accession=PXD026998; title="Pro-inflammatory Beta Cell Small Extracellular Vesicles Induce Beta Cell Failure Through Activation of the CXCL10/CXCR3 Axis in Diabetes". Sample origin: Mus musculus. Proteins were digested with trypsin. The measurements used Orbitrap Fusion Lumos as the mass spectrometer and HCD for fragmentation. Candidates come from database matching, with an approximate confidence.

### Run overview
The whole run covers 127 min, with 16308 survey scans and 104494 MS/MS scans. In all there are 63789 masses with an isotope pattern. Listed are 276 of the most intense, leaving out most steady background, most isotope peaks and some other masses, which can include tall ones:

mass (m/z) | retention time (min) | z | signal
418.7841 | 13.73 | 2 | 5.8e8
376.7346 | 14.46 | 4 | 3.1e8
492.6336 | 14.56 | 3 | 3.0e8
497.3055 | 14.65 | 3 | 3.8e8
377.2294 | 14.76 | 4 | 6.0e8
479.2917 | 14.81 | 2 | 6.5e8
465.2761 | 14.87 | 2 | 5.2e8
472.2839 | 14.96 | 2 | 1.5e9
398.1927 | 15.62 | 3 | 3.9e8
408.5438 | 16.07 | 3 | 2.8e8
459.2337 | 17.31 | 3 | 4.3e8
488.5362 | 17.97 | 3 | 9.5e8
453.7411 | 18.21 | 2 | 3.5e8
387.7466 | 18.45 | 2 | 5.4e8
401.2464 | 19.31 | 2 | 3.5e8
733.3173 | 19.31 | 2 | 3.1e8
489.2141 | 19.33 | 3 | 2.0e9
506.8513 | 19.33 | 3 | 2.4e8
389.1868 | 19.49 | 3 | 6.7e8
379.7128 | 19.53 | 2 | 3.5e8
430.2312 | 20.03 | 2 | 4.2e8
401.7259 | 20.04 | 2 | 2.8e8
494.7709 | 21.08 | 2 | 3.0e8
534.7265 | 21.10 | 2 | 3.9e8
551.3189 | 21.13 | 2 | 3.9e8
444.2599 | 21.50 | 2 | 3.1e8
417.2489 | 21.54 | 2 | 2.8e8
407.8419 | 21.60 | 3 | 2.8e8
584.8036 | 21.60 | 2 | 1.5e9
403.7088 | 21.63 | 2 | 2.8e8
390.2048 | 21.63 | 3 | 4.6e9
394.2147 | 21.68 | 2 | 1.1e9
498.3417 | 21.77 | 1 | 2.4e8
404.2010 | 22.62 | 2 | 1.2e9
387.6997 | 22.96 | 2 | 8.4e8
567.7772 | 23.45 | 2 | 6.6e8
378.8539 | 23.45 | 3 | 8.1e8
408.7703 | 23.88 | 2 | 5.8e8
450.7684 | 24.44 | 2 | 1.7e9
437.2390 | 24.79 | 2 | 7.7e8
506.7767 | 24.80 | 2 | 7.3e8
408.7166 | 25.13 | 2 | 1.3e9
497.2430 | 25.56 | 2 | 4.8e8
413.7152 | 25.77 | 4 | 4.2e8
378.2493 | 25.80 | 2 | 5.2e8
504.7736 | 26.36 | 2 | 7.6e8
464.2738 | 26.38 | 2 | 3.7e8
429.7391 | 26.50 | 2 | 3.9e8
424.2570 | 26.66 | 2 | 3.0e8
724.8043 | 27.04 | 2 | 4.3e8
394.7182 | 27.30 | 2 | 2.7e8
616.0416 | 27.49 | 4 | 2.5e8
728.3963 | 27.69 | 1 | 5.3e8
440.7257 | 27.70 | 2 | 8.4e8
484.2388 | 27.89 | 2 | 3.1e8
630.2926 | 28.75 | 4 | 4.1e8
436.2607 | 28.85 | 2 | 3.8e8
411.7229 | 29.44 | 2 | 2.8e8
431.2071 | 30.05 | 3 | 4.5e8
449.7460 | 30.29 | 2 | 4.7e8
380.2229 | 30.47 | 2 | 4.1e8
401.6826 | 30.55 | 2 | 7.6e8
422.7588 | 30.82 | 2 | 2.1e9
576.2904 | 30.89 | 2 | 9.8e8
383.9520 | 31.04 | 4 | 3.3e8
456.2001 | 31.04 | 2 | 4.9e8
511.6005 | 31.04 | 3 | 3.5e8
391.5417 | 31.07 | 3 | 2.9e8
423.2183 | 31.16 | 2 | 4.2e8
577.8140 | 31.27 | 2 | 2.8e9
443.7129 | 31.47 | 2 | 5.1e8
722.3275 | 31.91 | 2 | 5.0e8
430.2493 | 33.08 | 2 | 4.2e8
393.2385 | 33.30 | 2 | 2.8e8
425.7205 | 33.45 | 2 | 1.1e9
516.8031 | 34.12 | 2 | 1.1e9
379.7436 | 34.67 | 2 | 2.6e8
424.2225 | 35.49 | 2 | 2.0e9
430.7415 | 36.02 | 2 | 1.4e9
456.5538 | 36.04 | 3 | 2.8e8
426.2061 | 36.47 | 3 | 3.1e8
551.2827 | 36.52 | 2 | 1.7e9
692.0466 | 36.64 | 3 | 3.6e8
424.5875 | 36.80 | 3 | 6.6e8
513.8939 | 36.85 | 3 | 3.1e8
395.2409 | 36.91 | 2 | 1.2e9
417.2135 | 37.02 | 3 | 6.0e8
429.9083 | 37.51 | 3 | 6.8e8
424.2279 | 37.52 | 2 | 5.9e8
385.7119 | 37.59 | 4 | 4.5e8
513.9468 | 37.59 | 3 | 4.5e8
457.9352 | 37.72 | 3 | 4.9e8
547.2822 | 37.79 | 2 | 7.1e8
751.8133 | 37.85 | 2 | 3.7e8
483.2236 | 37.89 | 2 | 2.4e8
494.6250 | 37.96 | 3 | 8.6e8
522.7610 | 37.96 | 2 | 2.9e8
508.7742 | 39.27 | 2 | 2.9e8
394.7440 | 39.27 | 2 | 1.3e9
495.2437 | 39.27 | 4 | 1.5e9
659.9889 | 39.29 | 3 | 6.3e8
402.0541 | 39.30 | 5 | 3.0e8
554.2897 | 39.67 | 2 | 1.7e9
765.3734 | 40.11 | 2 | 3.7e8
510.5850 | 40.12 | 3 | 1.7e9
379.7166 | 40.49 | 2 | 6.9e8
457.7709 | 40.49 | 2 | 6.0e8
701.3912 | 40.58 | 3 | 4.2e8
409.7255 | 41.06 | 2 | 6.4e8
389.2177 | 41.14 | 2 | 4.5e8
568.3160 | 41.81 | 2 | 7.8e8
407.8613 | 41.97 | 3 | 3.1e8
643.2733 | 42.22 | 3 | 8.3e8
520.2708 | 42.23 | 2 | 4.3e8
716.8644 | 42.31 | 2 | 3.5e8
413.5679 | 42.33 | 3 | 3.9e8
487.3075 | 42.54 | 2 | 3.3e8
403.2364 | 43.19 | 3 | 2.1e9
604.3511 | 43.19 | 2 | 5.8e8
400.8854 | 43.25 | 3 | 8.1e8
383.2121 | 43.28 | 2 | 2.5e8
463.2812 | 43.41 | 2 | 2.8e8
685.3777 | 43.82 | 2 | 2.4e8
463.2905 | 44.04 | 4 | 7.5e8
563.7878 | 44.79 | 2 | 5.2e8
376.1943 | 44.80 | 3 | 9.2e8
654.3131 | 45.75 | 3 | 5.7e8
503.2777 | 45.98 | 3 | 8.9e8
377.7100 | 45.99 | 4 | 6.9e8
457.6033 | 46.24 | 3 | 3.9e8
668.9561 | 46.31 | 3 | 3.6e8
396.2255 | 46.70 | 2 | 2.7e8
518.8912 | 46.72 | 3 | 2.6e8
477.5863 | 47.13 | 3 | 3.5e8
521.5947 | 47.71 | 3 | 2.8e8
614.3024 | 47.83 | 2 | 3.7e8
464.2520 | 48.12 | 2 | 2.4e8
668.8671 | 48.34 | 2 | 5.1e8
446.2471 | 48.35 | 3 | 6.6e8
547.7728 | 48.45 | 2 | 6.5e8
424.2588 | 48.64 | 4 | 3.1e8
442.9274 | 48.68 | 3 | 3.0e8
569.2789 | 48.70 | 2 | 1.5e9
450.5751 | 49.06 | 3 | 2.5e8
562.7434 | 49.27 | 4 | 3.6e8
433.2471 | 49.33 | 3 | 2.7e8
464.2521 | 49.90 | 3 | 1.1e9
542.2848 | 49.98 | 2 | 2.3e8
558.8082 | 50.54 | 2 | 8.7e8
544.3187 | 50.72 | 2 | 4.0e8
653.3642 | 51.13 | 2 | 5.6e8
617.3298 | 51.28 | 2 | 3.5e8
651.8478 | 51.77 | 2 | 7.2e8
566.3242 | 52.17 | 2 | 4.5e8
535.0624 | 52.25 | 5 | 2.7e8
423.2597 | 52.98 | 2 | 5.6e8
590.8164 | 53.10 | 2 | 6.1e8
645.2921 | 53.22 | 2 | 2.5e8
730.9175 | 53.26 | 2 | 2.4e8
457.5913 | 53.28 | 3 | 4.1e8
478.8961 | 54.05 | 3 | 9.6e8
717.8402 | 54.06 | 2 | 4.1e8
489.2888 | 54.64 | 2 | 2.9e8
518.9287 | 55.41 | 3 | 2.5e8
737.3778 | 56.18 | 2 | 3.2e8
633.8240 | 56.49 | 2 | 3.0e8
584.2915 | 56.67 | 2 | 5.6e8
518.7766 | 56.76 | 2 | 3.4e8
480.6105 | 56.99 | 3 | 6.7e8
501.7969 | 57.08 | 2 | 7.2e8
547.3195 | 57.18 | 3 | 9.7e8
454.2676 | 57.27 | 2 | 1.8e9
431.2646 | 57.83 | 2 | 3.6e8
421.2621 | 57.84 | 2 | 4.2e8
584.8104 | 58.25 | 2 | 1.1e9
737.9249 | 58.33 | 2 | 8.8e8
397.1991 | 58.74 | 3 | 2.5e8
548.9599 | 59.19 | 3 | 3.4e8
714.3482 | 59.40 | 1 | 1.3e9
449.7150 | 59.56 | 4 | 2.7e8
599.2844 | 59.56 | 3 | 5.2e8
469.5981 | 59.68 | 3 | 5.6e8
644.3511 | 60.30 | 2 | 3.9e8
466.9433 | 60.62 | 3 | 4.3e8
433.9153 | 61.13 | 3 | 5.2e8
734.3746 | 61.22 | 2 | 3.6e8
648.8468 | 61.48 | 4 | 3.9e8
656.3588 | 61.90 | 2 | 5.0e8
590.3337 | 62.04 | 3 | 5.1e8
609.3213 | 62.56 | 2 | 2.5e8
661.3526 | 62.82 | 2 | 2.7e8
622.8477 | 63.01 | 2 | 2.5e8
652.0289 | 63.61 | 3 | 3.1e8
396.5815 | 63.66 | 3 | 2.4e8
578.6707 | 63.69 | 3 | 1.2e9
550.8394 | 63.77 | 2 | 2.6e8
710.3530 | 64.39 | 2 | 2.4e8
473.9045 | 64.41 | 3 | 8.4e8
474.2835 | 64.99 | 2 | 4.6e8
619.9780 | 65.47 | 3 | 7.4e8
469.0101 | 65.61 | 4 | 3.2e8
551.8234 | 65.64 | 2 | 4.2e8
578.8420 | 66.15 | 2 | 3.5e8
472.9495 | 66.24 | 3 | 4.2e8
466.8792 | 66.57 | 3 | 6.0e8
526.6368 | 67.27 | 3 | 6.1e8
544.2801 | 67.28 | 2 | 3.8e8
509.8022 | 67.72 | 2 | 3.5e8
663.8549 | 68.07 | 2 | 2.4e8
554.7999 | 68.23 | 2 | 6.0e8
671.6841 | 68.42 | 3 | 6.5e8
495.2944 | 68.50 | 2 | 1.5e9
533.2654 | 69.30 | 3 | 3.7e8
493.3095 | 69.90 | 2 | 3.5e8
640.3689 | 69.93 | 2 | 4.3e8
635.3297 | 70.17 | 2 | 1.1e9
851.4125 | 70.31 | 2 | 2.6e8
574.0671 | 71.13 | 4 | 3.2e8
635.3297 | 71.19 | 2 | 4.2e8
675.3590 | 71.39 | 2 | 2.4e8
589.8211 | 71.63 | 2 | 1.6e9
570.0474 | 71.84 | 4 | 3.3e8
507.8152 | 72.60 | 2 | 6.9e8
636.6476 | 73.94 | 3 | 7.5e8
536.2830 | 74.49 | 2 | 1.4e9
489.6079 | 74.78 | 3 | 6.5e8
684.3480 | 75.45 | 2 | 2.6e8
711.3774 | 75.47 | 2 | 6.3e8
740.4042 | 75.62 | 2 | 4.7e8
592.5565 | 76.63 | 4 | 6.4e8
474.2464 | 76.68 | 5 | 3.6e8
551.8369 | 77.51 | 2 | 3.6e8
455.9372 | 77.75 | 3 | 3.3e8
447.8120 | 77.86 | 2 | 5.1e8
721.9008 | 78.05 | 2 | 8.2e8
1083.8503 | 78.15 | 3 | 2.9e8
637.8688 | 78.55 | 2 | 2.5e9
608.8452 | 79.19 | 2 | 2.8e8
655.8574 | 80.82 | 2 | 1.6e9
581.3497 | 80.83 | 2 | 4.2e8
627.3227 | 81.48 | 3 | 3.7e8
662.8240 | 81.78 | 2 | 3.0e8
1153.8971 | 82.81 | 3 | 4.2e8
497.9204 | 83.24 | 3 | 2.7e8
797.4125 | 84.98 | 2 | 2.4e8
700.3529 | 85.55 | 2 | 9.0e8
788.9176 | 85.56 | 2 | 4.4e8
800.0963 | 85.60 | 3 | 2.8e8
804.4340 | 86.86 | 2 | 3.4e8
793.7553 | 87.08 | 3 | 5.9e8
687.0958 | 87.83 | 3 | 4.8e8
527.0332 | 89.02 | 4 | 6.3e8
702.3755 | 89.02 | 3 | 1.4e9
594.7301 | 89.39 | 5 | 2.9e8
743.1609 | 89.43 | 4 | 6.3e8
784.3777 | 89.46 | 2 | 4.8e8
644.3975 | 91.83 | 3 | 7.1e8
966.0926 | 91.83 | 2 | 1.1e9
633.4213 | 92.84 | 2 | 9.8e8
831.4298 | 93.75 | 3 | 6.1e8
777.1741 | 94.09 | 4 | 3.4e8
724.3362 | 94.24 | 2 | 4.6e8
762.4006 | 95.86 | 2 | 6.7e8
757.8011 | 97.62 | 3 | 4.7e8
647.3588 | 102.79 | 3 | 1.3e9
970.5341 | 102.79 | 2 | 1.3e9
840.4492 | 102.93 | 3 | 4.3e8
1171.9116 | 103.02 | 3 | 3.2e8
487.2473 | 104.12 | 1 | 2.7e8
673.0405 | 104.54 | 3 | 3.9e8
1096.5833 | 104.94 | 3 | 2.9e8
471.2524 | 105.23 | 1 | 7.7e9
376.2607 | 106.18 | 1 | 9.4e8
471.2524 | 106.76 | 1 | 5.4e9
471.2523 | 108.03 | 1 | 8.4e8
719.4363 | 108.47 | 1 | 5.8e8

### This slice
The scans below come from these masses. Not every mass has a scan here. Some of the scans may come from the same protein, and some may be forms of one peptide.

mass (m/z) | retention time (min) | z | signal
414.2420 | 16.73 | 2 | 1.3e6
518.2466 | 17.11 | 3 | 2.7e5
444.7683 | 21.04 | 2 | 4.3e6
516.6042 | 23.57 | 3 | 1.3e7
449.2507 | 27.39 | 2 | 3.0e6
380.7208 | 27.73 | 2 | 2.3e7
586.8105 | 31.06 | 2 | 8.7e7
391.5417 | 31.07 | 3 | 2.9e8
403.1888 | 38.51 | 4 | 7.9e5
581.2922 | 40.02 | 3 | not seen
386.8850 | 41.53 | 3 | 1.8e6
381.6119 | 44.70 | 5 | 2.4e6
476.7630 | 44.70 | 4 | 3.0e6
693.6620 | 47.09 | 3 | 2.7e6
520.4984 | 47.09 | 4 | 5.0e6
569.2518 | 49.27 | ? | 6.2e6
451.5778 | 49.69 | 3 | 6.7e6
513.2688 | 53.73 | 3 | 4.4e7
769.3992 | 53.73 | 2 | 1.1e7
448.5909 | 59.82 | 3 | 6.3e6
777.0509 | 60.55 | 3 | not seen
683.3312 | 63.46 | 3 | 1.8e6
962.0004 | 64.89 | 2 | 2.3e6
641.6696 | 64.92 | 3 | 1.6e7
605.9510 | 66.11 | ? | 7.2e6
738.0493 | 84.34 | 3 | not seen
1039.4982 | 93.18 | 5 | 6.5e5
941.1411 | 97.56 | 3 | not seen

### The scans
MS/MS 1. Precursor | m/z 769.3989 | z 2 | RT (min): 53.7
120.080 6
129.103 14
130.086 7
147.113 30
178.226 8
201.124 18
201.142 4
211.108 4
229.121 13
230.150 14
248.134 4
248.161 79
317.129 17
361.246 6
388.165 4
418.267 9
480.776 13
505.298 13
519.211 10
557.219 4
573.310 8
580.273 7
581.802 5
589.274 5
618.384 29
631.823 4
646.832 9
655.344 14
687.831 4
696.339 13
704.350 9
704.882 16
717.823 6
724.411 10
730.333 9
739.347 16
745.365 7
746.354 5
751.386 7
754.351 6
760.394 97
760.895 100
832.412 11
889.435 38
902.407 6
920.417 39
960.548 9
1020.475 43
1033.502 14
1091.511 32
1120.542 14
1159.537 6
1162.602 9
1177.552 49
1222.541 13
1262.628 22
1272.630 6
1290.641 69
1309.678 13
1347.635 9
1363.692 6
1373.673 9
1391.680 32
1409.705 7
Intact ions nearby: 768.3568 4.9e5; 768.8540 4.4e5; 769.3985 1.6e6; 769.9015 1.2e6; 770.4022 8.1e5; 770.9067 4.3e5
Fragment assignments: 147.113 -> y1 +K; 248.161 -> y2 +T; 361.246 -> y3 +I; 418.267 -> y4 +G; 505.298 -> y5 +S; 618.384 -> y6 +L; 960.548 -> y9 +RAD; 480.776 -> y9 2+; 1162.602 -> y11 +SD; 581.802 -> y11 2+; 1309.678 -> y12 +F; 655.344 -> y12 2+; 704.882 -> y13 2+ +V; 229.121 -> b2 +EV; 920.417 -> b8; 1033.502 -> b9 +L; 1120.542 -> b10 +S; 1177.552 -> b11 +G; 589.274 -> b11 2+; 1290.641 -> b12 +I; 1391.680 -> b13 +T; 696.339 -> b13 2+; 129.103 -> y1-H2O; 130.086 -> y1-NH3; 230.150 -> y2-H2O; 646.832 -> y12-NH3 2+; 211.108 -> b2-H2O; 902.407 -> b8-H2O; 1159.537 -> b11-H2O; 580.273 -> b11-H2O 2+; 1272.630 -> b12-H2O; 1373.673 -> b13-H2O; 687.831 -> b13-NH3 2+; 201.124 -> a2; 1363.692 -> a13; 760.394 -> p-H2O 2+; 760.895 -> p-NH3 2+; 120.080 -> immonium F
Peptide call: EVFSDRADLSGITK
Match probability: 99%

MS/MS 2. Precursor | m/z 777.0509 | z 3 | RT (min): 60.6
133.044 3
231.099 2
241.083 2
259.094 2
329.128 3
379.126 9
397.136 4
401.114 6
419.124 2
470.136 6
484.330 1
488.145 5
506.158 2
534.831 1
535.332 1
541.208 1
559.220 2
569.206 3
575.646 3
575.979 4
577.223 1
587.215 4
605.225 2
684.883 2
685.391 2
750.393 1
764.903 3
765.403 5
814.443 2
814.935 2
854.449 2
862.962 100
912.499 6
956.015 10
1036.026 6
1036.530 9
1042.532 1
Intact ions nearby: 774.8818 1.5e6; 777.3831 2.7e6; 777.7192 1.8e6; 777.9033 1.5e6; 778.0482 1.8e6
Fragment assignments: 484.330 -> y4; 534.831 -> y9 2+; 684.883 -> y12 2+ +GQD; 764.903 -> y13 2+ +C(cam); 814.443 -> y14 2+ +V; 862.962 -> y15 2+ +P; 912.499 -> y16 2+ +V; 956.015 -> y17 2+ +S; 1036.026 -> y18 2+ +C(cam); 259.094 -> b2 +EE; 419.124 -> b3 +C(cam); 506.158 -> b4 +S; 605.225 -> b5 +V; 854.449 -> y15-NH3 2+; 241.083 -> b2-H2O; 401.114 -> b3-H2O; 488.145 -> b4-H2O; 587.215 -> b5-H2O; 231.099 -> a2; 133.044 -> immonium C(cam); 535.332 -> y9 2+ 13C; 685.391 -> y12 2+ 13C; 765.403 -> y13 2+ 13C; 1036.530 -> y18 2+ 13C
Peptide call: EEC(cam)SVPVC(cam)GQDRVTVEVIPR
Match probability: 90%

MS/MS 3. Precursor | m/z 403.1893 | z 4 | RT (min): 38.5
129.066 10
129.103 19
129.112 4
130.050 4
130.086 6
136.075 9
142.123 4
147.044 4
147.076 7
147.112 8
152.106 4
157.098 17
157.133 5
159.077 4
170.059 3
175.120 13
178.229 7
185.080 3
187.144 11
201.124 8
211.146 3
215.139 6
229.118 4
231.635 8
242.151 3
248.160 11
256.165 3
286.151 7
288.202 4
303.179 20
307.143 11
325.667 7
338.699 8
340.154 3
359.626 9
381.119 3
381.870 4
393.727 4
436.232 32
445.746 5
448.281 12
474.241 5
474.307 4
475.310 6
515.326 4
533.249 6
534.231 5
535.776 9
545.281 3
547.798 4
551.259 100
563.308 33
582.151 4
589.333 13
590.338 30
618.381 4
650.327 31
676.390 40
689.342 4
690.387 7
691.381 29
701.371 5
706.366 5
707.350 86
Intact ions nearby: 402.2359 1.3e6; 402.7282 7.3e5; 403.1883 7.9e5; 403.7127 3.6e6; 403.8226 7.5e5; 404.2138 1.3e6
Fragment assignments: 147.112 -> y1 +K; 248.160 -> y2 +T; 231.635 -> y4 2+ +DV; 563.308 -> y5 +T; 650.327 -> y6 +S; 325.667 -> y6 2+; 286.151 -> b2 +RE; 129.103 -> y1-H2O; 130.086 -> y1-NH3; 129.112 -> a1
Peptide call: REENTSNESTDVTK
Match probability: 90%
Protein: Histone acetyltransferase p300 (Ep300, B2RWS6)

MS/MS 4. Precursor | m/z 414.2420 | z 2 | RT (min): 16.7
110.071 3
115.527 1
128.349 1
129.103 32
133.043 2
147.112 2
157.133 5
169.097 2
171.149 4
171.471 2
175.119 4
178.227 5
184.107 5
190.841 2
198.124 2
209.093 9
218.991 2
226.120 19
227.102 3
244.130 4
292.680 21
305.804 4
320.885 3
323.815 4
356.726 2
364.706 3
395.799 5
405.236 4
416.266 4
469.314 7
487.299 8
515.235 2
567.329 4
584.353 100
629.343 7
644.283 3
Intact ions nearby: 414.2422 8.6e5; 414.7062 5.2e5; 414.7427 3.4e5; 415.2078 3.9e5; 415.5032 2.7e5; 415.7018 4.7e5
Fragment assignments: 175.119 -> y1 +R; 416.266 -> y3 +QI; 487.299 -> y4 +A; 584.353 -> y5 +P; 292.680 -> y5 2+; 356.726 -> y6 2+ +K; 244.130 -> b2 +DK; 567.329 -> y5-NH3; 226.120 -> b2-H2O; 227.102 -> b2-NH3; 405.236 -> p-H2O 2+; 169.097 -> internal PA
Peptide call: DKPAQIR
Match probability: 85%
Protein: T-complex protein 1 subunit delta (Cct4, P80315)

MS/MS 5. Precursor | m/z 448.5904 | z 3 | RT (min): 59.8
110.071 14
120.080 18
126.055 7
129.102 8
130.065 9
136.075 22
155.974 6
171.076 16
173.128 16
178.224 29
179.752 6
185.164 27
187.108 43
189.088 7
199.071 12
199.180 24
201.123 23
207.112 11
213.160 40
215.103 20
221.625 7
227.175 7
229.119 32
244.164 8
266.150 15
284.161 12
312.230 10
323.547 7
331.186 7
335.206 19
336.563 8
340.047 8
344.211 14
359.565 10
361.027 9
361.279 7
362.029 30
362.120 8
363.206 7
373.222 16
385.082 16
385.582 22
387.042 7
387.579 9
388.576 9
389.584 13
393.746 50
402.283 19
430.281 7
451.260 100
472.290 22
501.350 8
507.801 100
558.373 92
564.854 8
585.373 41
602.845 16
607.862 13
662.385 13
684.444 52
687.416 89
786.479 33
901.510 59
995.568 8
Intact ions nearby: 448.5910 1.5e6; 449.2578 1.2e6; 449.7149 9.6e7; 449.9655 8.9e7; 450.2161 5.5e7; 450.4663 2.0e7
Fragment assignments: 402.283 -> y3 +VRK; 501.350 -> y4 +V; 558.373 -> y5 +G; 687.416 -> y6 +E; 344.211 -> y6 2+; 786.479 -> y7 +V; 393.746 -> y7 2+; 901.510 -> y8 +D; 451.260 -> y8 2+; 507.801 -> y9 2+ +I; 607.862 -> y11 2+ +SI; 129.102 -> y1-H2O; 335.206 -> y6-H2O 2+; 199.071 -> b2-H2O; 189.088 -> a2; 173.128 -> internal SI-CO; 187.108 -> internal DV-CO; 199.180 -> internal II-CO; 201.123 -> internal SI; 215.103 -> internal DV; 227.175 -> internal II; 229.119 -> internal ID
Peptide call: ESIIDVEGVVRK
Match probability: 99%
Protein: Aspartate--tRNA ligase, cytoplasmic (Dars1, Q922B2)

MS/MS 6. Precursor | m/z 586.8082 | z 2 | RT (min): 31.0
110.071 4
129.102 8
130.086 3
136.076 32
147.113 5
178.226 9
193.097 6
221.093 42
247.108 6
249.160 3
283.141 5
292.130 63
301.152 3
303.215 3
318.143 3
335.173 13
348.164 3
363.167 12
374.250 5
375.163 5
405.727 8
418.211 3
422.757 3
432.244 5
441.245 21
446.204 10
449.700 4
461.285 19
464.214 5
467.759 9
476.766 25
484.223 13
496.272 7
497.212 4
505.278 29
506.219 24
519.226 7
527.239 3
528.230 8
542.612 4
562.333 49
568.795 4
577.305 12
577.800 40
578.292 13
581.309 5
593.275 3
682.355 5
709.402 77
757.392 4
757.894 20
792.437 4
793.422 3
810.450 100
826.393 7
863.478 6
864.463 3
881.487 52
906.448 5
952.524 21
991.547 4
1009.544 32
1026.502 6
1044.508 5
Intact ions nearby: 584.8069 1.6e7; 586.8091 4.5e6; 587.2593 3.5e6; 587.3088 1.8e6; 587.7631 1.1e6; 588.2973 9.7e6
Fragment assignments: 147.113 -> y1 +K; 303.215 -> y2 +R; 374.250 -> y3 +A; 461.285 -> y4 +S; 562.333 -> y5 +T; 709.402 -> y6 +F; 810.450 -> y7 +T; 405.727 -> y7 2+; 881.487 -> y8 +A; 441.245 -> y8 2+; 952.524 -> y9 +A; 476.766 -> y9 2+; 1009.544 -> y10 +G; 505.278 -> y10 2+; 221.093 -> b2 +YG; 292.130 -> b3 +A; 363.167 -> b4 +A; 464.214 -> b5 +T; 1026.502 -> b10; 129.102 -> y1-H2O; 130.086 -> y1-NH3; 792.437 -> y7-H2O; 793.422 -> y7-NH3; 863.478 -> y8-H2O; 864.463 -> y8-NH3; 432.244 -> y8-H2O 2+; 467.759 -> y9-H2O 2+; 496.272 -> y10-H2O 2+; 446.204 -> b5-H2O; 593.275 -> b6-H2O; 193.097 -> a2; 335.173 -> a4; 577.800 -> p-H2O 2+; 578.292 -> p-NH3 2+; 301.152 -> internal GAAT; 136.076 -> immonium Y
Peptide call: YGAATFTSARK
Match probability: 99%

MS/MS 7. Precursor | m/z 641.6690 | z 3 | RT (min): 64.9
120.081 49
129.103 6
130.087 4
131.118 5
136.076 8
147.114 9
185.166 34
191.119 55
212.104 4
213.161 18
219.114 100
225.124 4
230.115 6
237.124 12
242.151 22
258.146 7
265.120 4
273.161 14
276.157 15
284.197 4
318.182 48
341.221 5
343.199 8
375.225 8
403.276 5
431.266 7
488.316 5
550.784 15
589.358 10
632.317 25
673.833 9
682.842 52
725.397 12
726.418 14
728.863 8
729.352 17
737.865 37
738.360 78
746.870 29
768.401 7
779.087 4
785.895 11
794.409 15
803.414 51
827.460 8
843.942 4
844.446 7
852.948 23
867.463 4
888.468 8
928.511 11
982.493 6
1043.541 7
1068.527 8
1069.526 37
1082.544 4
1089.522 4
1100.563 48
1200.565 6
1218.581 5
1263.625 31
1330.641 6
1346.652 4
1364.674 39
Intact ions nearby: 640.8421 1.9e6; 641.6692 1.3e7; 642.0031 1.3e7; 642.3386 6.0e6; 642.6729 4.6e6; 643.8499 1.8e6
Fragment assignments: 147.114 -> y1 +K; 276.157 -> y2 +E; 375.225 -> y3 +V; 589.358 -> y5 +TL; 726.418 -> y6 +H; 827.460 -> y7 +T; 928.511 -> y8 +T; 1043.541 -> y9 +D; 1100.563 -> y10 +G; 550.784 -> y10 2+; 1263.625 -> y11 +Y; 632.317 -> y11 2+; 1364.674 -> y12 +T; 682.842 -> y12 2+; 746.870 -> y13 2+ +Q; 803.414 -> y14 2+ +L; 852.948 -> y15 2+ +V; 888.468 -> y16 2+ +A; 219.114 -> b2 +FA; 318.182 -> b3 +V; 431.266 -> b4 +L; 129.103 -> y1-H2O; 130.087 -> y1-NH3; 258.146 -> y2-H2O; 1082.544 -> y10-H2O; 1346.652 -> y12-H2O; 673.833 -> y12-H2O 2+; 737.865 -> y13-H2O 2+; 738.360 -> y13-NH3 2+; 794.409 -> y14-H2O 2+; 843.942 -> y15-H2O 2+; 191.119 -> a2; 185.166 -> internal VL-CO; 212.104 -> internal QT-H2O; 213.161 -> internal VL; 230.115 -> internal QT; 237.124 -> internal TY-CO; 242.151 -> internal LQ; 265.120 -> internal TY; 284.197 -> internal AVL; 341.221 -> internal VLQ; 343.199 -> internal LQT; 120.081 -> immonium F; 136.076 -> immonium Y; 844.446 -> y15-H2O 2+ 13C
Peptide call: FAVLQTYGDTTHTLVEK
Match probability: 99%

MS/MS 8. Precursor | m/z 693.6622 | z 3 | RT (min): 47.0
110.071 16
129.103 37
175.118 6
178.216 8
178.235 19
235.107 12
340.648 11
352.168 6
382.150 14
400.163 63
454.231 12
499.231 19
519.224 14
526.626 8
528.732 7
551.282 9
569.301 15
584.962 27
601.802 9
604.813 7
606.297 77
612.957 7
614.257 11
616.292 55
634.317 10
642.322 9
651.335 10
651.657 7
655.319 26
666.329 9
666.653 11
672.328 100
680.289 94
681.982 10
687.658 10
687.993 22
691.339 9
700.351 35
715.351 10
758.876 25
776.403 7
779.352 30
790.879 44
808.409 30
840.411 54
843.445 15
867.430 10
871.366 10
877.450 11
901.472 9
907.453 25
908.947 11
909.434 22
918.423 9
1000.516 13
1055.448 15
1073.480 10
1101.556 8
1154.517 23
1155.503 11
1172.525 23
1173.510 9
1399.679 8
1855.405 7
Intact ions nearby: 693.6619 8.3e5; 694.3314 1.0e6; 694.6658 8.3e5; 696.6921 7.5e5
Fragment assignments: 175.118 -> y1 +R; 680.289 -> y5; 340.648 -> y5 2+; 779.352 -> y6 +V; 907.453 -> y7 +K; 454.231 -> y7 2+; 604.813 -> y10 2+ +TTV; 790.879 -> y13 2+ +DEQ; 840.411 -> y14 2+ +V; 908.947 -> y15 2+ +H; 606.297 -> y15 3+; 655.319 -> y16 3+ +F; 400.163 -> b3 +DFH; 499.231 -> b4 +V; 614.257 -> b5 +D; 871.366 -> b7 +EQ; 1172.525 -> b10 +TTV; 1399.679 -> b12 +KV; 700.351 -> b12 2+; 616.292 -> y5-CH4SO; 758.876 -> y13-CH4SO 2+; 808.409 -> y14-CH4SO 2+; 382.150 -> b3-H2O; 1055.448 -> b9-H2O; 1154.517 -> b10-H2O; 1155.503 -> b10-NH3; 691.339 -> b12-H2O 2+; 235.107 -> a2; 672.328 -> p-CH4SO 3+; 687.658 -> p-H2O 3+; 687.993 -> p-NH3 3+; 110.071 -> immonium H
Peptide call: DFHVDEQTTVKVPM(ox)M(ox)NR
Match probability: 99%

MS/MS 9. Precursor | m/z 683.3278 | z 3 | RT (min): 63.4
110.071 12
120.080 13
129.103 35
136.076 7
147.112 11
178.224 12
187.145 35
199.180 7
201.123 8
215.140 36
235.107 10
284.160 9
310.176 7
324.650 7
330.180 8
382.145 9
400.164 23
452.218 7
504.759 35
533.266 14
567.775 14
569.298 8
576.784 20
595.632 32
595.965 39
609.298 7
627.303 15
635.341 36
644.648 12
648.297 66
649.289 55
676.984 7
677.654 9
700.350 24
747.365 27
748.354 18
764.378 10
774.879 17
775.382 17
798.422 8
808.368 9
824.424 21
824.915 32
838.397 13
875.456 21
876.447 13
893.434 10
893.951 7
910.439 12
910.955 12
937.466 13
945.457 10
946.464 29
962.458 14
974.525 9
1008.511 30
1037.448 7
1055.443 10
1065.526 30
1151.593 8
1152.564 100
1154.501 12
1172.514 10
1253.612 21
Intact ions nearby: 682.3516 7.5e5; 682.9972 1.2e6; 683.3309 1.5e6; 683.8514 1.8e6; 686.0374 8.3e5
Fragment assignments: 649.289 -> y5; 748.354 -> y6 +V; 876.447 -> y7 +K; 775.382 -> y13 2+; 824.915 -> y14 2+ +V; 893.434 -> y15 2+ +H; 595.965 -> y15 3+; 400.164 -> b3 +DFH; 1172.514 -> b10; 700.350 -> b12 2+ +KV; 382.145 -> b3-H2O; 1055.443 -> b9-H2O; 1154.501 -> b10-H2O; 235.107 -> a2; 677.654 -> p-NH3 3+; 110.071 -> immonium H; 120.080 -> immonium F
Peptide call: DFHVDEQTTVKVPMMN(deam)R
Match probability: 45%
Other possibilities: DFHVDEQTTVKVPMMNR as its M+1 isotope, probability 25%
The extra dalton could be deamidation or an isotope peak.

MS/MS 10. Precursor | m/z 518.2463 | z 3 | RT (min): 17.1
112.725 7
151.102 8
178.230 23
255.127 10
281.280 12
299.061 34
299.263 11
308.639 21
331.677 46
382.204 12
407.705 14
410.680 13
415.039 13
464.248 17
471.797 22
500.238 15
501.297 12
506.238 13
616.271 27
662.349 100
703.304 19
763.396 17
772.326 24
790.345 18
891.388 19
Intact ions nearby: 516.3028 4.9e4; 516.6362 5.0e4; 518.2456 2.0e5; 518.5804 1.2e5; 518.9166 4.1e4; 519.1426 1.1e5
Fragment assignments: 464.248 -> y4; 662.349 -> y6 +PT; 331.677 -> y6 2+; 763.396 -> y7 +T; 382.204 -> y7 2+; 616.271 -> b6; 308.639 -> b6 2+; 703.304 -> b7 +S; 790.345 -> b8 +S; 891.388 -> b9 +T; 772.326 -> b8-H2O
Peptide call: RDSEAGSSTPTTSTR
Match probability: 90%
Protein: SWI/SNF-related matrix-associated actin-dependent regulator of chromatin subfamily A member 4 (Smarca4, Q3TKT4)

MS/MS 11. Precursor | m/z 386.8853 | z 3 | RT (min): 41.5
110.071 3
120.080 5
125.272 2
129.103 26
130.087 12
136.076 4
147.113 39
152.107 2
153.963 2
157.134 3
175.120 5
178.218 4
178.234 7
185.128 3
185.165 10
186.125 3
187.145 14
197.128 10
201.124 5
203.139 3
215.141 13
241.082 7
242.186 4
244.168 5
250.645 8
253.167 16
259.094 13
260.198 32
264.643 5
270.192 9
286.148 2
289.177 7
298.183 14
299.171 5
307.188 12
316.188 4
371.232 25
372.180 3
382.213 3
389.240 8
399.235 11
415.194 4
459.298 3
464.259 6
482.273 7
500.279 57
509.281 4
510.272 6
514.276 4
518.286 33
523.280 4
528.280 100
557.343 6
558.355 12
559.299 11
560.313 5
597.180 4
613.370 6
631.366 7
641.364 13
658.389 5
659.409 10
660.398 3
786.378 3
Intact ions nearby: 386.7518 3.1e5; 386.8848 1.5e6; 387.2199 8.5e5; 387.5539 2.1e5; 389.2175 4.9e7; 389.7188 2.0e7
Fragment assignments: 147.113 -> y1 +K; 260.198 -> y2 +L; 389.240 -> y3 +E; 518.286 -> y4 +E; 631.366 -> y5 +I; 316.188 -> y5 2+; 523.280 -> y8 2+ +REE; 270.192 -> b2 +LR; 399.235 -> b3 +E; 528.280 -> b4 +E; 264.643 -> b4 2+; 641.364 -> b5 +I; 129.103 -> y1-H2O; 130.087 -> y1-NH3; 242.186 -> y2-H2O; 371.232 -> y3-H2O; 500.279 -> y4-H2O; 514.276 -> y8-H2O 2+; 253.167 -> b2-NH3; 382.213 -> b3-NH3; 510.272 -> b4-H2O; 613.370 -> a5; 241.082 -> internal EE-H2O; 259.094 -> internal EE; 372.180 -> internal EEI; 415.194 -> internal REE
Peptide call: LREEIEELK
Match probability: 99%
Protein: General vesicular transport factor p115 (Uso1, Q9Z1Z0)

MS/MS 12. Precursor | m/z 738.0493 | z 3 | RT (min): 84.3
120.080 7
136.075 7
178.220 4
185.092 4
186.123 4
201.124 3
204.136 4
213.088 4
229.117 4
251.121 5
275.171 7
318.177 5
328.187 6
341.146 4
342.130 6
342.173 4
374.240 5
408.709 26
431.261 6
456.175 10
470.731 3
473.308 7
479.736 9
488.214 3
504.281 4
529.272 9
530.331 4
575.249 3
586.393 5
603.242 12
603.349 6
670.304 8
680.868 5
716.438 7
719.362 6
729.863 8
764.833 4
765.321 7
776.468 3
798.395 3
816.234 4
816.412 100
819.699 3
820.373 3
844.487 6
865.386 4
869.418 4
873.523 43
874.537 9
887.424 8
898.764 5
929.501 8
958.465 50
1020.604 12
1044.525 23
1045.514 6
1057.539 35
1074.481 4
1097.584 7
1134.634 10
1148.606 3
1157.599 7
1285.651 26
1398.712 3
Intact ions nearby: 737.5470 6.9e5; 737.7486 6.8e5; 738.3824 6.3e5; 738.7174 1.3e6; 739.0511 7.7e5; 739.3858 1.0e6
Fragment assignments: 275.171 -> y2 +QK; 374.240 -> y3 +V; 342.173 -> b3 +VNQ; 887.424 -> b8; 729.863 -> b13 2+; 869.418 -> b8-H2O; 186.123 -> a2
Peptide call: VNQKIGSC(cam)TQQDVELHVQK as its M+1 isotope
Match probability: 40%
Protein: Aspartate--tRNA ligase, cytoplasmic (Dars1, Q922B2), if the peptide is right

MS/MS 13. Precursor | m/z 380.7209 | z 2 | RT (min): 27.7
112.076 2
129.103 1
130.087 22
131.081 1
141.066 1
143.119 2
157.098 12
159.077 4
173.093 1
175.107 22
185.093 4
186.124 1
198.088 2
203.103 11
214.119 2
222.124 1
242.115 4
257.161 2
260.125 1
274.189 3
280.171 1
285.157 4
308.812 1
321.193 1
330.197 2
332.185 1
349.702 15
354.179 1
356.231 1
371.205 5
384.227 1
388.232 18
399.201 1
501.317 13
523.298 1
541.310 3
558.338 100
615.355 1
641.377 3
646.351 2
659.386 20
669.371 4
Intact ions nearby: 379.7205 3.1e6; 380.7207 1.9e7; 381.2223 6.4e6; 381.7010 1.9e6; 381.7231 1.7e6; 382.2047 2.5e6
Fragment assignments: 274.189 -> y2 +VR; 388.232 -> y3 +N; 501.317 -> y4 +I; 558.338 -> y5 +G; 659.386 -> y6 +T; 330.197 -> y6 2+; 203.103 -> b2 +TT; 260.125 -> b3 +G; 257.161 -> y2-NH3; 371.205 -> y3-NH3; 541.310 -> y5-NH3; 641.377 -> y6-H2O; 321.193 -> y6-H2O 2+; 185.093 -> b2-H2O; 242.115 -> b3-H2O; 175.107 -> a2; 131.081 -> internal TG-CO; 141.066 -> internal TG-H2O; 159.077 -> internal TG; 186.124 -> internal NV-CO; 214.119 -> internal NV; 285.157 -> internal GIN; 384.227 -> internal GINV
Peptide call: TTGINVR
Match probability: 99%
Protein: T-complex protein 1 subunit delta (Cct4, P80315)

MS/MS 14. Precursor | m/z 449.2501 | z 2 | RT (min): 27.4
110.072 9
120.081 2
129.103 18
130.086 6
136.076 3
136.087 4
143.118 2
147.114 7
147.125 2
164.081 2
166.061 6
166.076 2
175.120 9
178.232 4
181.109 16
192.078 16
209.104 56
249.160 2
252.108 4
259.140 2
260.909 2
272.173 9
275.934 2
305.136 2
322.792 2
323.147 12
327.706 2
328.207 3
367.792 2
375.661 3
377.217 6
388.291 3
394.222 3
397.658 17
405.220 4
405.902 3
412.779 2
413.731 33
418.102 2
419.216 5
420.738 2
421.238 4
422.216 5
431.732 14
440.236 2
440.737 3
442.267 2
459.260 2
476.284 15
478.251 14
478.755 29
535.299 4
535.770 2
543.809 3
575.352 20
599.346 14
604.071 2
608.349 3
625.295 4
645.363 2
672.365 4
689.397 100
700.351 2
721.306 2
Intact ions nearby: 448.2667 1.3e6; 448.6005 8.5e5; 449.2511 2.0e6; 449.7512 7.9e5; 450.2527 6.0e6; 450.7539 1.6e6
Fragment assignments: 175.120 -> y1 +R; 377.217 -> y3 +TT; 476.284 -> y4 +V; 575.352 -> y5 +V; 689.397 -> y6 +N; 413.731 -> y7 2+ +H; 209.104 -> b2 +AH; 323.147 -> b3 +N; 422.216 -> b4 +V; 259.140 -> y2-NH3; 459.260 -> y4-NH3; 672.365 -> y6-NH3; 405.220 -> y7-NH3 2+; 305.136 -> b3-H2O; 181.109 -> a2; 394.222 -> a4; 440.737 -> p-NH3 2+; 252.108 -> internal HN; 110.072 -> immonium H
Peptide call: AHNVVTTR
Match probability: 99%

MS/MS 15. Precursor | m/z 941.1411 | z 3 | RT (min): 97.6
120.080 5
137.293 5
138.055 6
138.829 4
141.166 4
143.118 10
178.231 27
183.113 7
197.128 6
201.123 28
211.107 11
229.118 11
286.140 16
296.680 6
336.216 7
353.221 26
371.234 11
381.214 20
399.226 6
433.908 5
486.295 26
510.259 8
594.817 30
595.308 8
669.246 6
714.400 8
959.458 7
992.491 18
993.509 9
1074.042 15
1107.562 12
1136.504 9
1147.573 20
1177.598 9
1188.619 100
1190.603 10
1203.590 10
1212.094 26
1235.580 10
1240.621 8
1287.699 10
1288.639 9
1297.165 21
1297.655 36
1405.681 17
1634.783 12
Fragment assignments: 486.295 -> y4; 714.400 -> y6 +VE; 992.491 -> y8 +YD; 1188.619 -> y10 +PV; 594.817 -> y10 2+; 1287.699 -> y11 +V; 1074.042 -> y18 2+; 1147.573 -> y19 2+ +F; 1212.094 -> y20 2+ +E; 1297.165 -> y22 2+ +GI; 229.118 -> b2 +EV; 286.140 -> b3 +G; 399.226 -> b4 +I; 371.234 -> y3-H2O; 1203.590 -> y20-NH3 2+; 1288.639 -> y22-NH3 2+; 211.107 -> b2-H2O; 381.214 -> b4-H2O; 510.259 -> b5-H2O; 201.123 -> a2; 197.128 -> internal VP; 120.080 -> immonium F
Peptide call: EVGIEFMDLYSHLVPVYDVEPLEK
Match probability: 90%
Protein: Pre-mRNA-processing-splicing factor 8 (Prpf8, Q99PV0)

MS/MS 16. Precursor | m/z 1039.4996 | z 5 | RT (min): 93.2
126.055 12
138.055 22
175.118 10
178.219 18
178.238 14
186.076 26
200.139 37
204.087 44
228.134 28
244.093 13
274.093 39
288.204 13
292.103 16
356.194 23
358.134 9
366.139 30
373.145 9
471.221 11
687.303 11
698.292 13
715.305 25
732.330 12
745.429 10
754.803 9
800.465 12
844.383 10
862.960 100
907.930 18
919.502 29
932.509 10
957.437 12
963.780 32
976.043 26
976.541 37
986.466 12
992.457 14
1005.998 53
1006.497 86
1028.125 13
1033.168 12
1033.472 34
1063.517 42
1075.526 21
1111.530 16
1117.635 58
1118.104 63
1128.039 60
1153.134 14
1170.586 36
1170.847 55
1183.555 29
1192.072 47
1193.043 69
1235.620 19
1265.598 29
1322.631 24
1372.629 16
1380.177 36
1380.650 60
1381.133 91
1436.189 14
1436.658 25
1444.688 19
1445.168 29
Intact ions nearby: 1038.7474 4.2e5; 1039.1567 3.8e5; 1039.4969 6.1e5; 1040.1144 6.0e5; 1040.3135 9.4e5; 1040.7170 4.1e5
Fragment assignments: none
Peptide call: none found

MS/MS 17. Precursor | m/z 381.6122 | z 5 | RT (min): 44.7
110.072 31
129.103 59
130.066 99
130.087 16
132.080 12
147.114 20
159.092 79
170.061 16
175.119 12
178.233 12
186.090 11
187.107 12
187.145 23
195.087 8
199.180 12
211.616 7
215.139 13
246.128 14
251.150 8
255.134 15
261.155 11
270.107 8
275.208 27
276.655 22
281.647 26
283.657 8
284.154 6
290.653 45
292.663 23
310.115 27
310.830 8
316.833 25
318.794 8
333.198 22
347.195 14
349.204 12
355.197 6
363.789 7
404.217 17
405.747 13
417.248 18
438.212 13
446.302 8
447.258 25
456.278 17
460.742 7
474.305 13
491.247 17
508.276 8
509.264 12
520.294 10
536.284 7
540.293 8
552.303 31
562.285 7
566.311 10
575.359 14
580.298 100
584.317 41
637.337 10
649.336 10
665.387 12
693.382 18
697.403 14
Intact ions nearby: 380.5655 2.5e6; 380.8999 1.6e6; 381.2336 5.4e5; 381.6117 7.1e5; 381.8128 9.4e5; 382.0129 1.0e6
Fragment assignments: 147.114 -> y1 +K; 275.208 -> y2 +K; 447.258 -> y4 +GD; 584.317 -> y5 +H; 292.663 -> y5 2+; 697.403 -> y6 +I; 349.204 -> y6 2+; 405.747 -> y7 2+ +L; 211.616 -> b4 2+; 509.264 -> b5 +S; 255.134 -> b5 2+; 580.298 -> b6 +A; 290.653 -> b6 2+; 693.382 -> b7 +I; 347.195 -> b7 2+; 404.217 -> b8 2+ +N; 129.103 -> y1-H2O; 130.087 -> y1-NH3; 187.107 -> y3-NH3 2+; 566.311 -> y5-H2O; 283.657 -> y5-H2O 2+; 491.247 -> b5-H2O; 246.128 -> b5-H2O 2+; 562.285 -> b6-H2O; 281.647 -> b6-H2O 2+; 552.303 -> a6; 665.387 -> a7; 187.145 -> internal TL-CO; 195.087 -> internal HG; 215.139 -> internal TL; 251.150 -> internal IH; 310.115 -> internal HGD; 438.212 -> internal HGDK; 110.072 -> immonium H; 159.092 -> immonium W
Peptide call: HRGASAINWTLIHGDKK
Match probability: 99%

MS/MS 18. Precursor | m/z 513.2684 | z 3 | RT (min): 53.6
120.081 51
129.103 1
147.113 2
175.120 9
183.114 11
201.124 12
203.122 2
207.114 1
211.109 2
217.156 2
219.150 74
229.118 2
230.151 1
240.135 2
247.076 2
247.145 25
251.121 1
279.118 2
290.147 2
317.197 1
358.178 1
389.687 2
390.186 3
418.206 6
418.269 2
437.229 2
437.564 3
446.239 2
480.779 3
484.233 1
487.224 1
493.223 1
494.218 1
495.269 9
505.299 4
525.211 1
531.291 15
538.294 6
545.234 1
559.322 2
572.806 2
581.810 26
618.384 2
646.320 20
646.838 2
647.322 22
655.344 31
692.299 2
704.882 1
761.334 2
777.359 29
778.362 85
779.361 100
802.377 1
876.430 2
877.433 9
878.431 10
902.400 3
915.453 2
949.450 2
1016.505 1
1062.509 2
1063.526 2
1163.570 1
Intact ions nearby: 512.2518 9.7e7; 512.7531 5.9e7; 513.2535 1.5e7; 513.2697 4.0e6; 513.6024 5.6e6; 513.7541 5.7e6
Same neutral mass as scan 1, in a different charge state and at about the same time. Shared peaks include that scan's y1, y4, y5, y6, y9 2+, y11 2+, y12 2+ and y13 2+.
Fragment assignments: 147.113 -> y1 +K; 418.269 -> y4 +GIT; 505.299 -> y5 +S; 618.384 -> y6 +L; 480.779 -> y9 2+ +RAD; 538.294 -> y10 2+ +D; 581.810 -> y11 2+ +S; 655.344 -> y12 2+ +F; 437.229 -> y12 3+; 704.882 -> y13 2+ +V; 229.118 -> b2 +EV; 129.103 -> y1-H2O; 230.151 -> y2-H2O; 572.806 -> y11-H2O 2+; 211.109 -> b2-H2O; 358.178 -> b3-H2O; 902.400 -> b8-H2O; 201.124 -> a2; 120.081 -> immonium F; 437.564 -> y12 3+ 13C
Peptide call: EVFSDRADLSGITK
Match probability: 99%

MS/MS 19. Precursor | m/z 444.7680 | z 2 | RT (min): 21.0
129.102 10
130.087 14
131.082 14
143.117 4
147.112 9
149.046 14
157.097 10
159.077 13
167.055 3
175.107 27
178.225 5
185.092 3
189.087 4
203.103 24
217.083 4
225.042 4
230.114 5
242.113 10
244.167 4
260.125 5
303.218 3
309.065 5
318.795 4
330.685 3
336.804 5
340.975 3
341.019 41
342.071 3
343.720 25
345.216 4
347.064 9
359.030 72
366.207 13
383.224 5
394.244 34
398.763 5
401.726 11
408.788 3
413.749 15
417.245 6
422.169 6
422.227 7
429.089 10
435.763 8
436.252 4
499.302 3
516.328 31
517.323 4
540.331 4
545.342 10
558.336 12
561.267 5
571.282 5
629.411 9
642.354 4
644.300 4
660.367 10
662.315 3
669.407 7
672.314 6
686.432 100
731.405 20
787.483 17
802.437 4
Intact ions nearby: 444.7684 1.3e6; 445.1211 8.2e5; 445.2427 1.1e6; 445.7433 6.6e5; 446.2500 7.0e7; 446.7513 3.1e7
Against scan 13, the neutral mass is about 128.09 Da heavier. Shared peaks include scan 13's b2 and b3. Moved by the same mass, divided by the ion's charge: scan 13's y3 to 516.328 (y4 here), y4 to 629.411 (y5 here), y5 to 686.432 (y6 here), y6 to 787.483 (y7 here), y6 2+ to 394.244 (y7 2+ here).
Fragment assignments: 147.112 -> y1 +K; 303.218 -> y2 +R; 516.328 -> y4 +NV; 629.411 -> y5 +I; 686.432 -> y6 +G; 343.720 -> y6 2+; 787.483 -> y7 +T; 394.244 -> y7 2+; 203.103 -> b2 +TT; 260.125 -> b3 +G; 129.102 -> y1-H2O; 130.087 -> y1-NH3; 499.302 -> y4-NH3; 669.407 -> y6-NH3; 185.092 -> b2-H2O; 242.113 -> b3-H2O; 175.107 -> a2; 435.763 -> p-H2O 2+; 436.252 -> p-NH3 2+; 131.082 -> internal TG-CO; 159.077 -> internal TG
Peptide call: TTGINVRK
Match probability: 99%
Protein: T-complex protein 1 subunit delta (Cct4, P80315)

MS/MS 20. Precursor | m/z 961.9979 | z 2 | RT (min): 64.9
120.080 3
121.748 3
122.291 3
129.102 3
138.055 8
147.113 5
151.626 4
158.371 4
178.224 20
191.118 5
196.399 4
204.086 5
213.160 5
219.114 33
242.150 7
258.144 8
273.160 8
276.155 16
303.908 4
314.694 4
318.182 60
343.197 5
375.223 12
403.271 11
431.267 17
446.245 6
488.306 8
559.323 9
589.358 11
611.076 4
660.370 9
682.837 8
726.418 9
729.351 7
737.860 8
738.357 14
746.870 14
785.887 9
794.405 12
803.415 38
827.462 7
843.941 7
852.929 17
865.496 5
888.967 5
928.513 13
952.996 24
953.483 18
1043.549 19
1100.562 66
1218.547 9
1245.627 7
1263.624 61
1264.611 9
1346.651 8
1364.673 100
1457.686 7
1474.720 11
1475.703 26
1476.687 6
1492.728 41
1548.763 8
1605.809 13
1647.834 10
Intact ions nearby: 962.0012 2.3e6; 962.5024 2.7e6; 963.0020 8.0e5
The same neutral mass as scan 7, in a different charge state and at about the same time. The peaks in common include scan 7's y9, y10, y11, y12, y12 2+, y13 2+, y14 2+ and y15 2+.
Fragment assignments: 147.113 -> y1 +K; 276.155 -> y2 +E; 375.223 -> y3 +V; 488.306 -> y4 +L; 589.358 -> y5 +T; 726.418 -> y6 +H; 827.462 -> y7 +T; 928.513 -> y8 +T; 1043.549 -> y9 +D; 1100.562 -> y10 +G; 1263.624 -> y11 +Y; 1364.673 -> y12 +T; 682.837 -> y12 2+; 1492.728 -> y13 +Q; 746.870 -> y13 2+; 1605.809 -> y14 +L; 803.415 -> y14 2+; 852.929 -> y15 2+ +V; 219.114 -> b2 +FA; 318.182 -> b3 +V; 431.267 -> b4 +L; 559.323 -> b5 +Q; 660.370 -> b6 +T; 1548.763 -> b14; 1647.834 -> b15 +V; 129.102 -> y1-H2O; 258.144 -> y2-H2O; 1245.627 -> y11-H2O; 1346.651 -> y12-H2O; 1474.720 -> y13-H2O; 1475.703 -> y13-NH3; 737.860 -> y13-H2O 2+; 738.357 -> y13-NH3 2+; 794.405 -> y14-H2O 2+; 843.941 -> y15-H2O 2+; 191.118 -> a2; 403.271 -> a4; 952.996 -> p-H2O 2+; 953.483 -> p-NH3 2+; 213.160 -> internal VL; 242.150 -> internal LQ; 343.197 -> internal LQT; 120.080 -> immonium F
Peptide call: FAVLQTYGDTTHTLVEK
Match probability: 99%

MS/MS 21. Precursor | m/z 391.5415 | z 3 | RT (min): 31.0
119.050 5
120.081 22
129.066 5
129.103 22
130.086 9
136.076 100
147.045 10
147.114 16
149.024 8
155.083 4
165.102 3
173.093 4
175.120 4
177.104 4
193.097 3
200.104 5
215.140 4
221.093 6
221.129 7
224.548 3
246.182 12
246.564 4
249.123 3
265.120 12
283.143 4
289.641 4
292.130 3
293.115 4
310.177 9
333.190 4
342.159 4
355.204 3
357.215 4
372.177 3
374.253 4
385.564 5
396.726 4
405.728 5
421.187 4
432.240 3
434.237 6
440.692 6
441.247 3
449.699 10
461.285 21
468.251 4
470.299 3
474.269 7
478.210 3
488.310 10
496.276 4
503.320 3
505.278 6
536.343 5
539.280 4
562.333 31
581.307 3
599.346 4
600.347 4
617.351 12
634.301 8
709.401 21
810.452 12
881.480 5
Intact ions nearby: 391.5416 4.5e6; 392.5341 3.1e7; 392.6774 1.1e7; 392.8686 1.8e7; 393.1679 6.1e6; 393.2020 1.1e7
The same neutral mass as scan 6, at another charge and at about the same time. The peaks in common include that scan's y4, y5, y6, y7, y7 2+, y8, y8 2+ and y10 2+.
Fragment assignments: 147.114 -> y1 +K; 374.253 -> y3 +AR; 461.285 -> y4 +S; 562.333 -> y5 +T; 709.401 -> y6 +F; 355.204 -> y6 2+; 810.452 -> y7 +T; 405.728 -> y7 2+; 881.480 -> y8 +A; 441.247 -> y8 2+; 505.278 -> y10 2+ +GA; 221.093 -> b2 +YG; 292.130 -> b3 +A; 129.103 -> y1-H2O; 130.086 -> y1-NH3; 396.726 -> y7-H2O 2+; 432.240 -> y8-H2O 2+; 468.251 -> y9-NH3 2+; 496.276 -> y10-H2O 2+; 193.097 -> a2; 129.066 -> internal GA; 155.083 -> internal AT-H2O; 173.093 -> internal AT; 200.104 -> internal GAA; 221.129 -> internal TF-CO; 249.123 -> internal TF; 120.081 -> immonium F; 136.076 -> immonium Y
Peptide call: YGAATFTSARK
Match probability: 99%

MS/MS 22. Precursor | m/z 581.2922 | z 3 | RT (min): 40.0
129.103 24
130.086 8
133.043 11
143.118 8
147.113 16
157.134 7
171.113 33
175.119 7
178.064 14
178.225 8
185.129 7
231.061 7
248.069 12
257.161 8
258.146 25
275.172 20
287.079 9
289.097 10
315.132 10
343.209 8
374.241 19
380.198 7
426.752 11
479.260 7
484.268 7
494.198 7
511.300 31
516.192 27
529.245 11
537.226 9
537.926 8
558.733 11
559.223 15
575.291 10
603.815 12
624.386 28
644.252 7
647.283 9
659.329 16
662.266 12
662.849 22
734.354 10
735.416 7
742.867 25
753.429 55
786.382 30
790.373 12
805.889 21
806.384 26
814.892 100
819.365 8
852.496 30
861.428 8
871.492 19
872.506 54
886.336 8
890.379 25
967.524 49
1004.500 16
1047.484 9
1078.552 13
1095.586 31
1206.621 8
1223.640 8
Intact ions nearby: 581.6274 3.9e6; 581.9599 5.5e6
Fragment assignments: 147.113 -> y1 +K; 275.172 -> y2 +Q; 374.241 -> y3 +V; 511.300 -> y4 +H; 624.386 -> y5 +L; 753.429 -> y6 +E; 852.496 -> y7 +V; 426.752 -> y7 2+; 967.524 -> y8 +D; 484.268 -> y8 2+; 1095.586 -> y9 +Q; 1223.640 -> y10 +Q; 662.849 -> y11 2+ +T; 742.867 -> y12 2+ +C(cam); 786.382 -> y13 2+ +S; 814.892 -> y14 2+ +G; 171.113 -> b2 +IG; 258.146 -> b3 +S; 647.283 -> b6 +C(cam)TQ; 890.379 -> b8 +QD; 734.354 -> b13 2+; 129.103 -> y1-H2O; 130.086 -> y1-NH3; 257.161 -> y2-H2O; 735.416 -> y6-H2O; 1078.552 -> y9-NH3; 1206.621 -> y10-NH3; 603.815 -> y10-NH3 2+; 805.889 -> y14-H2O 2+; 806.384 -> y14-NH3 2+; 143.118 -> a2; 575.291 -> p-H2O 3+; 248.069 -> internal SC(cam); 479.260 -> internal VELH; 133.043 -> immonium C(cam)
Peptide call: IGSC(cam)TQQDVELHVQK
Match probability: 99%
Protein: Aspartate--tRNA ligase, cytoplasmic (Dars1, Q922B2)

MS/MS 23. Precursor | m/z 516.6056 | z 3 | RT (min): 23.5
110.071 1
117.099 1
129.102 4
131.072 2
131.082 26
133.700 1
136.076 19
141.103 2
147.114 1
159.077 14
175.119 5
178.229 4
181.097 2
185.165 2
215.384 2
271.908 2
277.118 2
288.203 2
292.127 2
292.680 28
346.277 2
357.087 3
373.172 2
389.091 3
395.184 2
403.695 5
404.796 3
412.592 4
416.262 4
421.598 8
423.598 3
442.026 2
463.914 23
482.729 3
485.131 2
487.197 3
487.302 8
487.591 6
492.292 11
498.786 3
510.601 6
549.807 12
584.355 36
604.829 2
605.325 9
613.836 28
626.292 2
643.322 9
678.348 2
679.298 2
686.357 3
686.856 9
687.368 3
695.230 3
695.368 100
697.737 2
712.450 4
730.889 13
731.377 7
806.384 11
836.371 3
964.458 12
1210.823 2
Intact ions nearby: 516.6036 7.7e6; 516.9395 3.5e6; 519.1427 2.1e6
Compared with scan 4, this peptide measures about 720.33 Da heavier. Shared peaks include that scan's y1, y3, y4, y5 and y5 2+. Moved by the same mass: scan 4's b2 to 964.458 (b8 here).
Fragment assignments: 175.119 -> y1 +R; 288.203 -> y2 +I; 416.262 -> y3 +Q; 487.302 -> y4 +A; 584.355 -> y5 +P; 292.680 -> y5 2+; 712.450 -> y6 +K; 492.292 -> y8 2+ +RD; 549.807 -> y9 2+ +D; 613.836 -> y10 2+ +Q; 695.368 -> y11 2+ +Y; 463.914 -> y11 3+; 730.889 -> y12 2+ +A; 487.591 -> y12 3+; 159.077 -> b2 +SA; 964.458 -> b8; 482.729 -> b8 2+; 604.829 -> y10-H2O 2+; 605.325 -> y10-NH3 2+; 686.357 -> y11-H2O 2+; 686.856 -> y11-NH3 2+; 678.348 -> b12-H2O 2+; 131.082 -> a2; 510.601 -> p-H2O 3+; 136.076 -> immonium Y
Peptide call: SAYQDRDKPAQIR
Match probability: 99%
Protein: T-complex protein 1 subunit delta (Cct4, P80315)

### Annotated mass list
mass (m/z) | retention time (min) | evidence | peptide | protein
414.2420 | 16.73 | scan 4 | DKPAQIR | Cct4
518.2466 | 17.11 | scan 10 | RDSEAGSSTPTTSTR | Smarca4
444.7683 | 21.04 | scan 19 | TTGINVRK | Cct4
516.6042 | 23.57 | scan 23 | SAYQDRDKPAQIR | Cct4
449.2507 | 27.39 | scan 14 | AHNVVTTR | -
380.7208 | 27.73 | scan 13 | TTGINVR | Cct4
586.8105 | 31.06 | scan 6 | YGAATFTSARK | -
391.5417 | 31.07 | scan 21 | YGAATFTSARK | -
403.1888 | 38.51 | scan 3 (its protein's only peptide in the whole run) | REENTSNESTDVTK | Ep300 (rests on one peptide)
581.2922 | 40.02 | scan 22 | IGSC(cam)TQQDVELHVQK | Dars1
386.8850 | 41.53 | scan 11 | LREEIEELK | Uso1
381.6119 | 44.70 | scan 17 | HRGASAINWTLIHGDKK | -
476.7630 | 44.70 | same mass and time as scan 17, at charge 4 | HRGASAINWTLIHGDKK | -
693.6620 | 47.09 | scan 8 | DFHVDEQTTVKVPM(ox)M(ox)NR | -
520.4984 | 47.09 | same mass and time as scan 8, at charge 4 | DFHVDEQTTVKVPM(ox)M(ox)NR | -
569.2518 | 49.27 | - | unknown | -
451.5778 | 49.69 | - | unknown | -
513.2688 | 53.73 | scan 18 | EVFSDRADLSGITK | -
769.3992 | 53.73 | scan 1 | EVFSDRADLSGITK | -
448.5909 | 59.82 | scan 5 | ESIIDVEGVVRK | Dars1
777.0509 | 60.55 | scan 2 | EEC(cam)SVPVC(cam)GQDRVTVEVIPR | -
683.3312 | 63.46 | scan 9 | DFHVDEQTTVKVPMMN(deam)R (only a guess) | -
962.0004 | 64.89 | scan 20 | FAVLQTYGDTTHTLVEK | -
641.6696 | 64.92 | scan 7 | FAVLQTYGDTTHTLVEK | -
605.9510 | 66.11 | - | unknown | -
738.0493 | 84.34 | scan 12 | VNQKIGSC(cam)TQQDVELHVQK as its M+1 isotope (only a guess) | Dars1, if the peptide is right
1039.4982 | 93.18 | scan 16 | unknown | -
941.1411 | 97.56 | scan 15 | EVGIEFMDLYSHLVPVYDVEPLEK | Prpf8

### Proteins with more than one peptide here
- Scans 4, 13, 19 and 23: 4 peptides of T-complex protein 1 subunit delta (Cct4, P80315). These scans cover residues 22-34 and 490-497 of its 539 residues.
- Scans 5 and 22: 2 peptides of Aspartate--tRNA ligase, cytoplasmic (Dars1, Q922B2). These scans cover residues 111-122 and 127-141 of its 501 residues. Scan 12 may belong here too.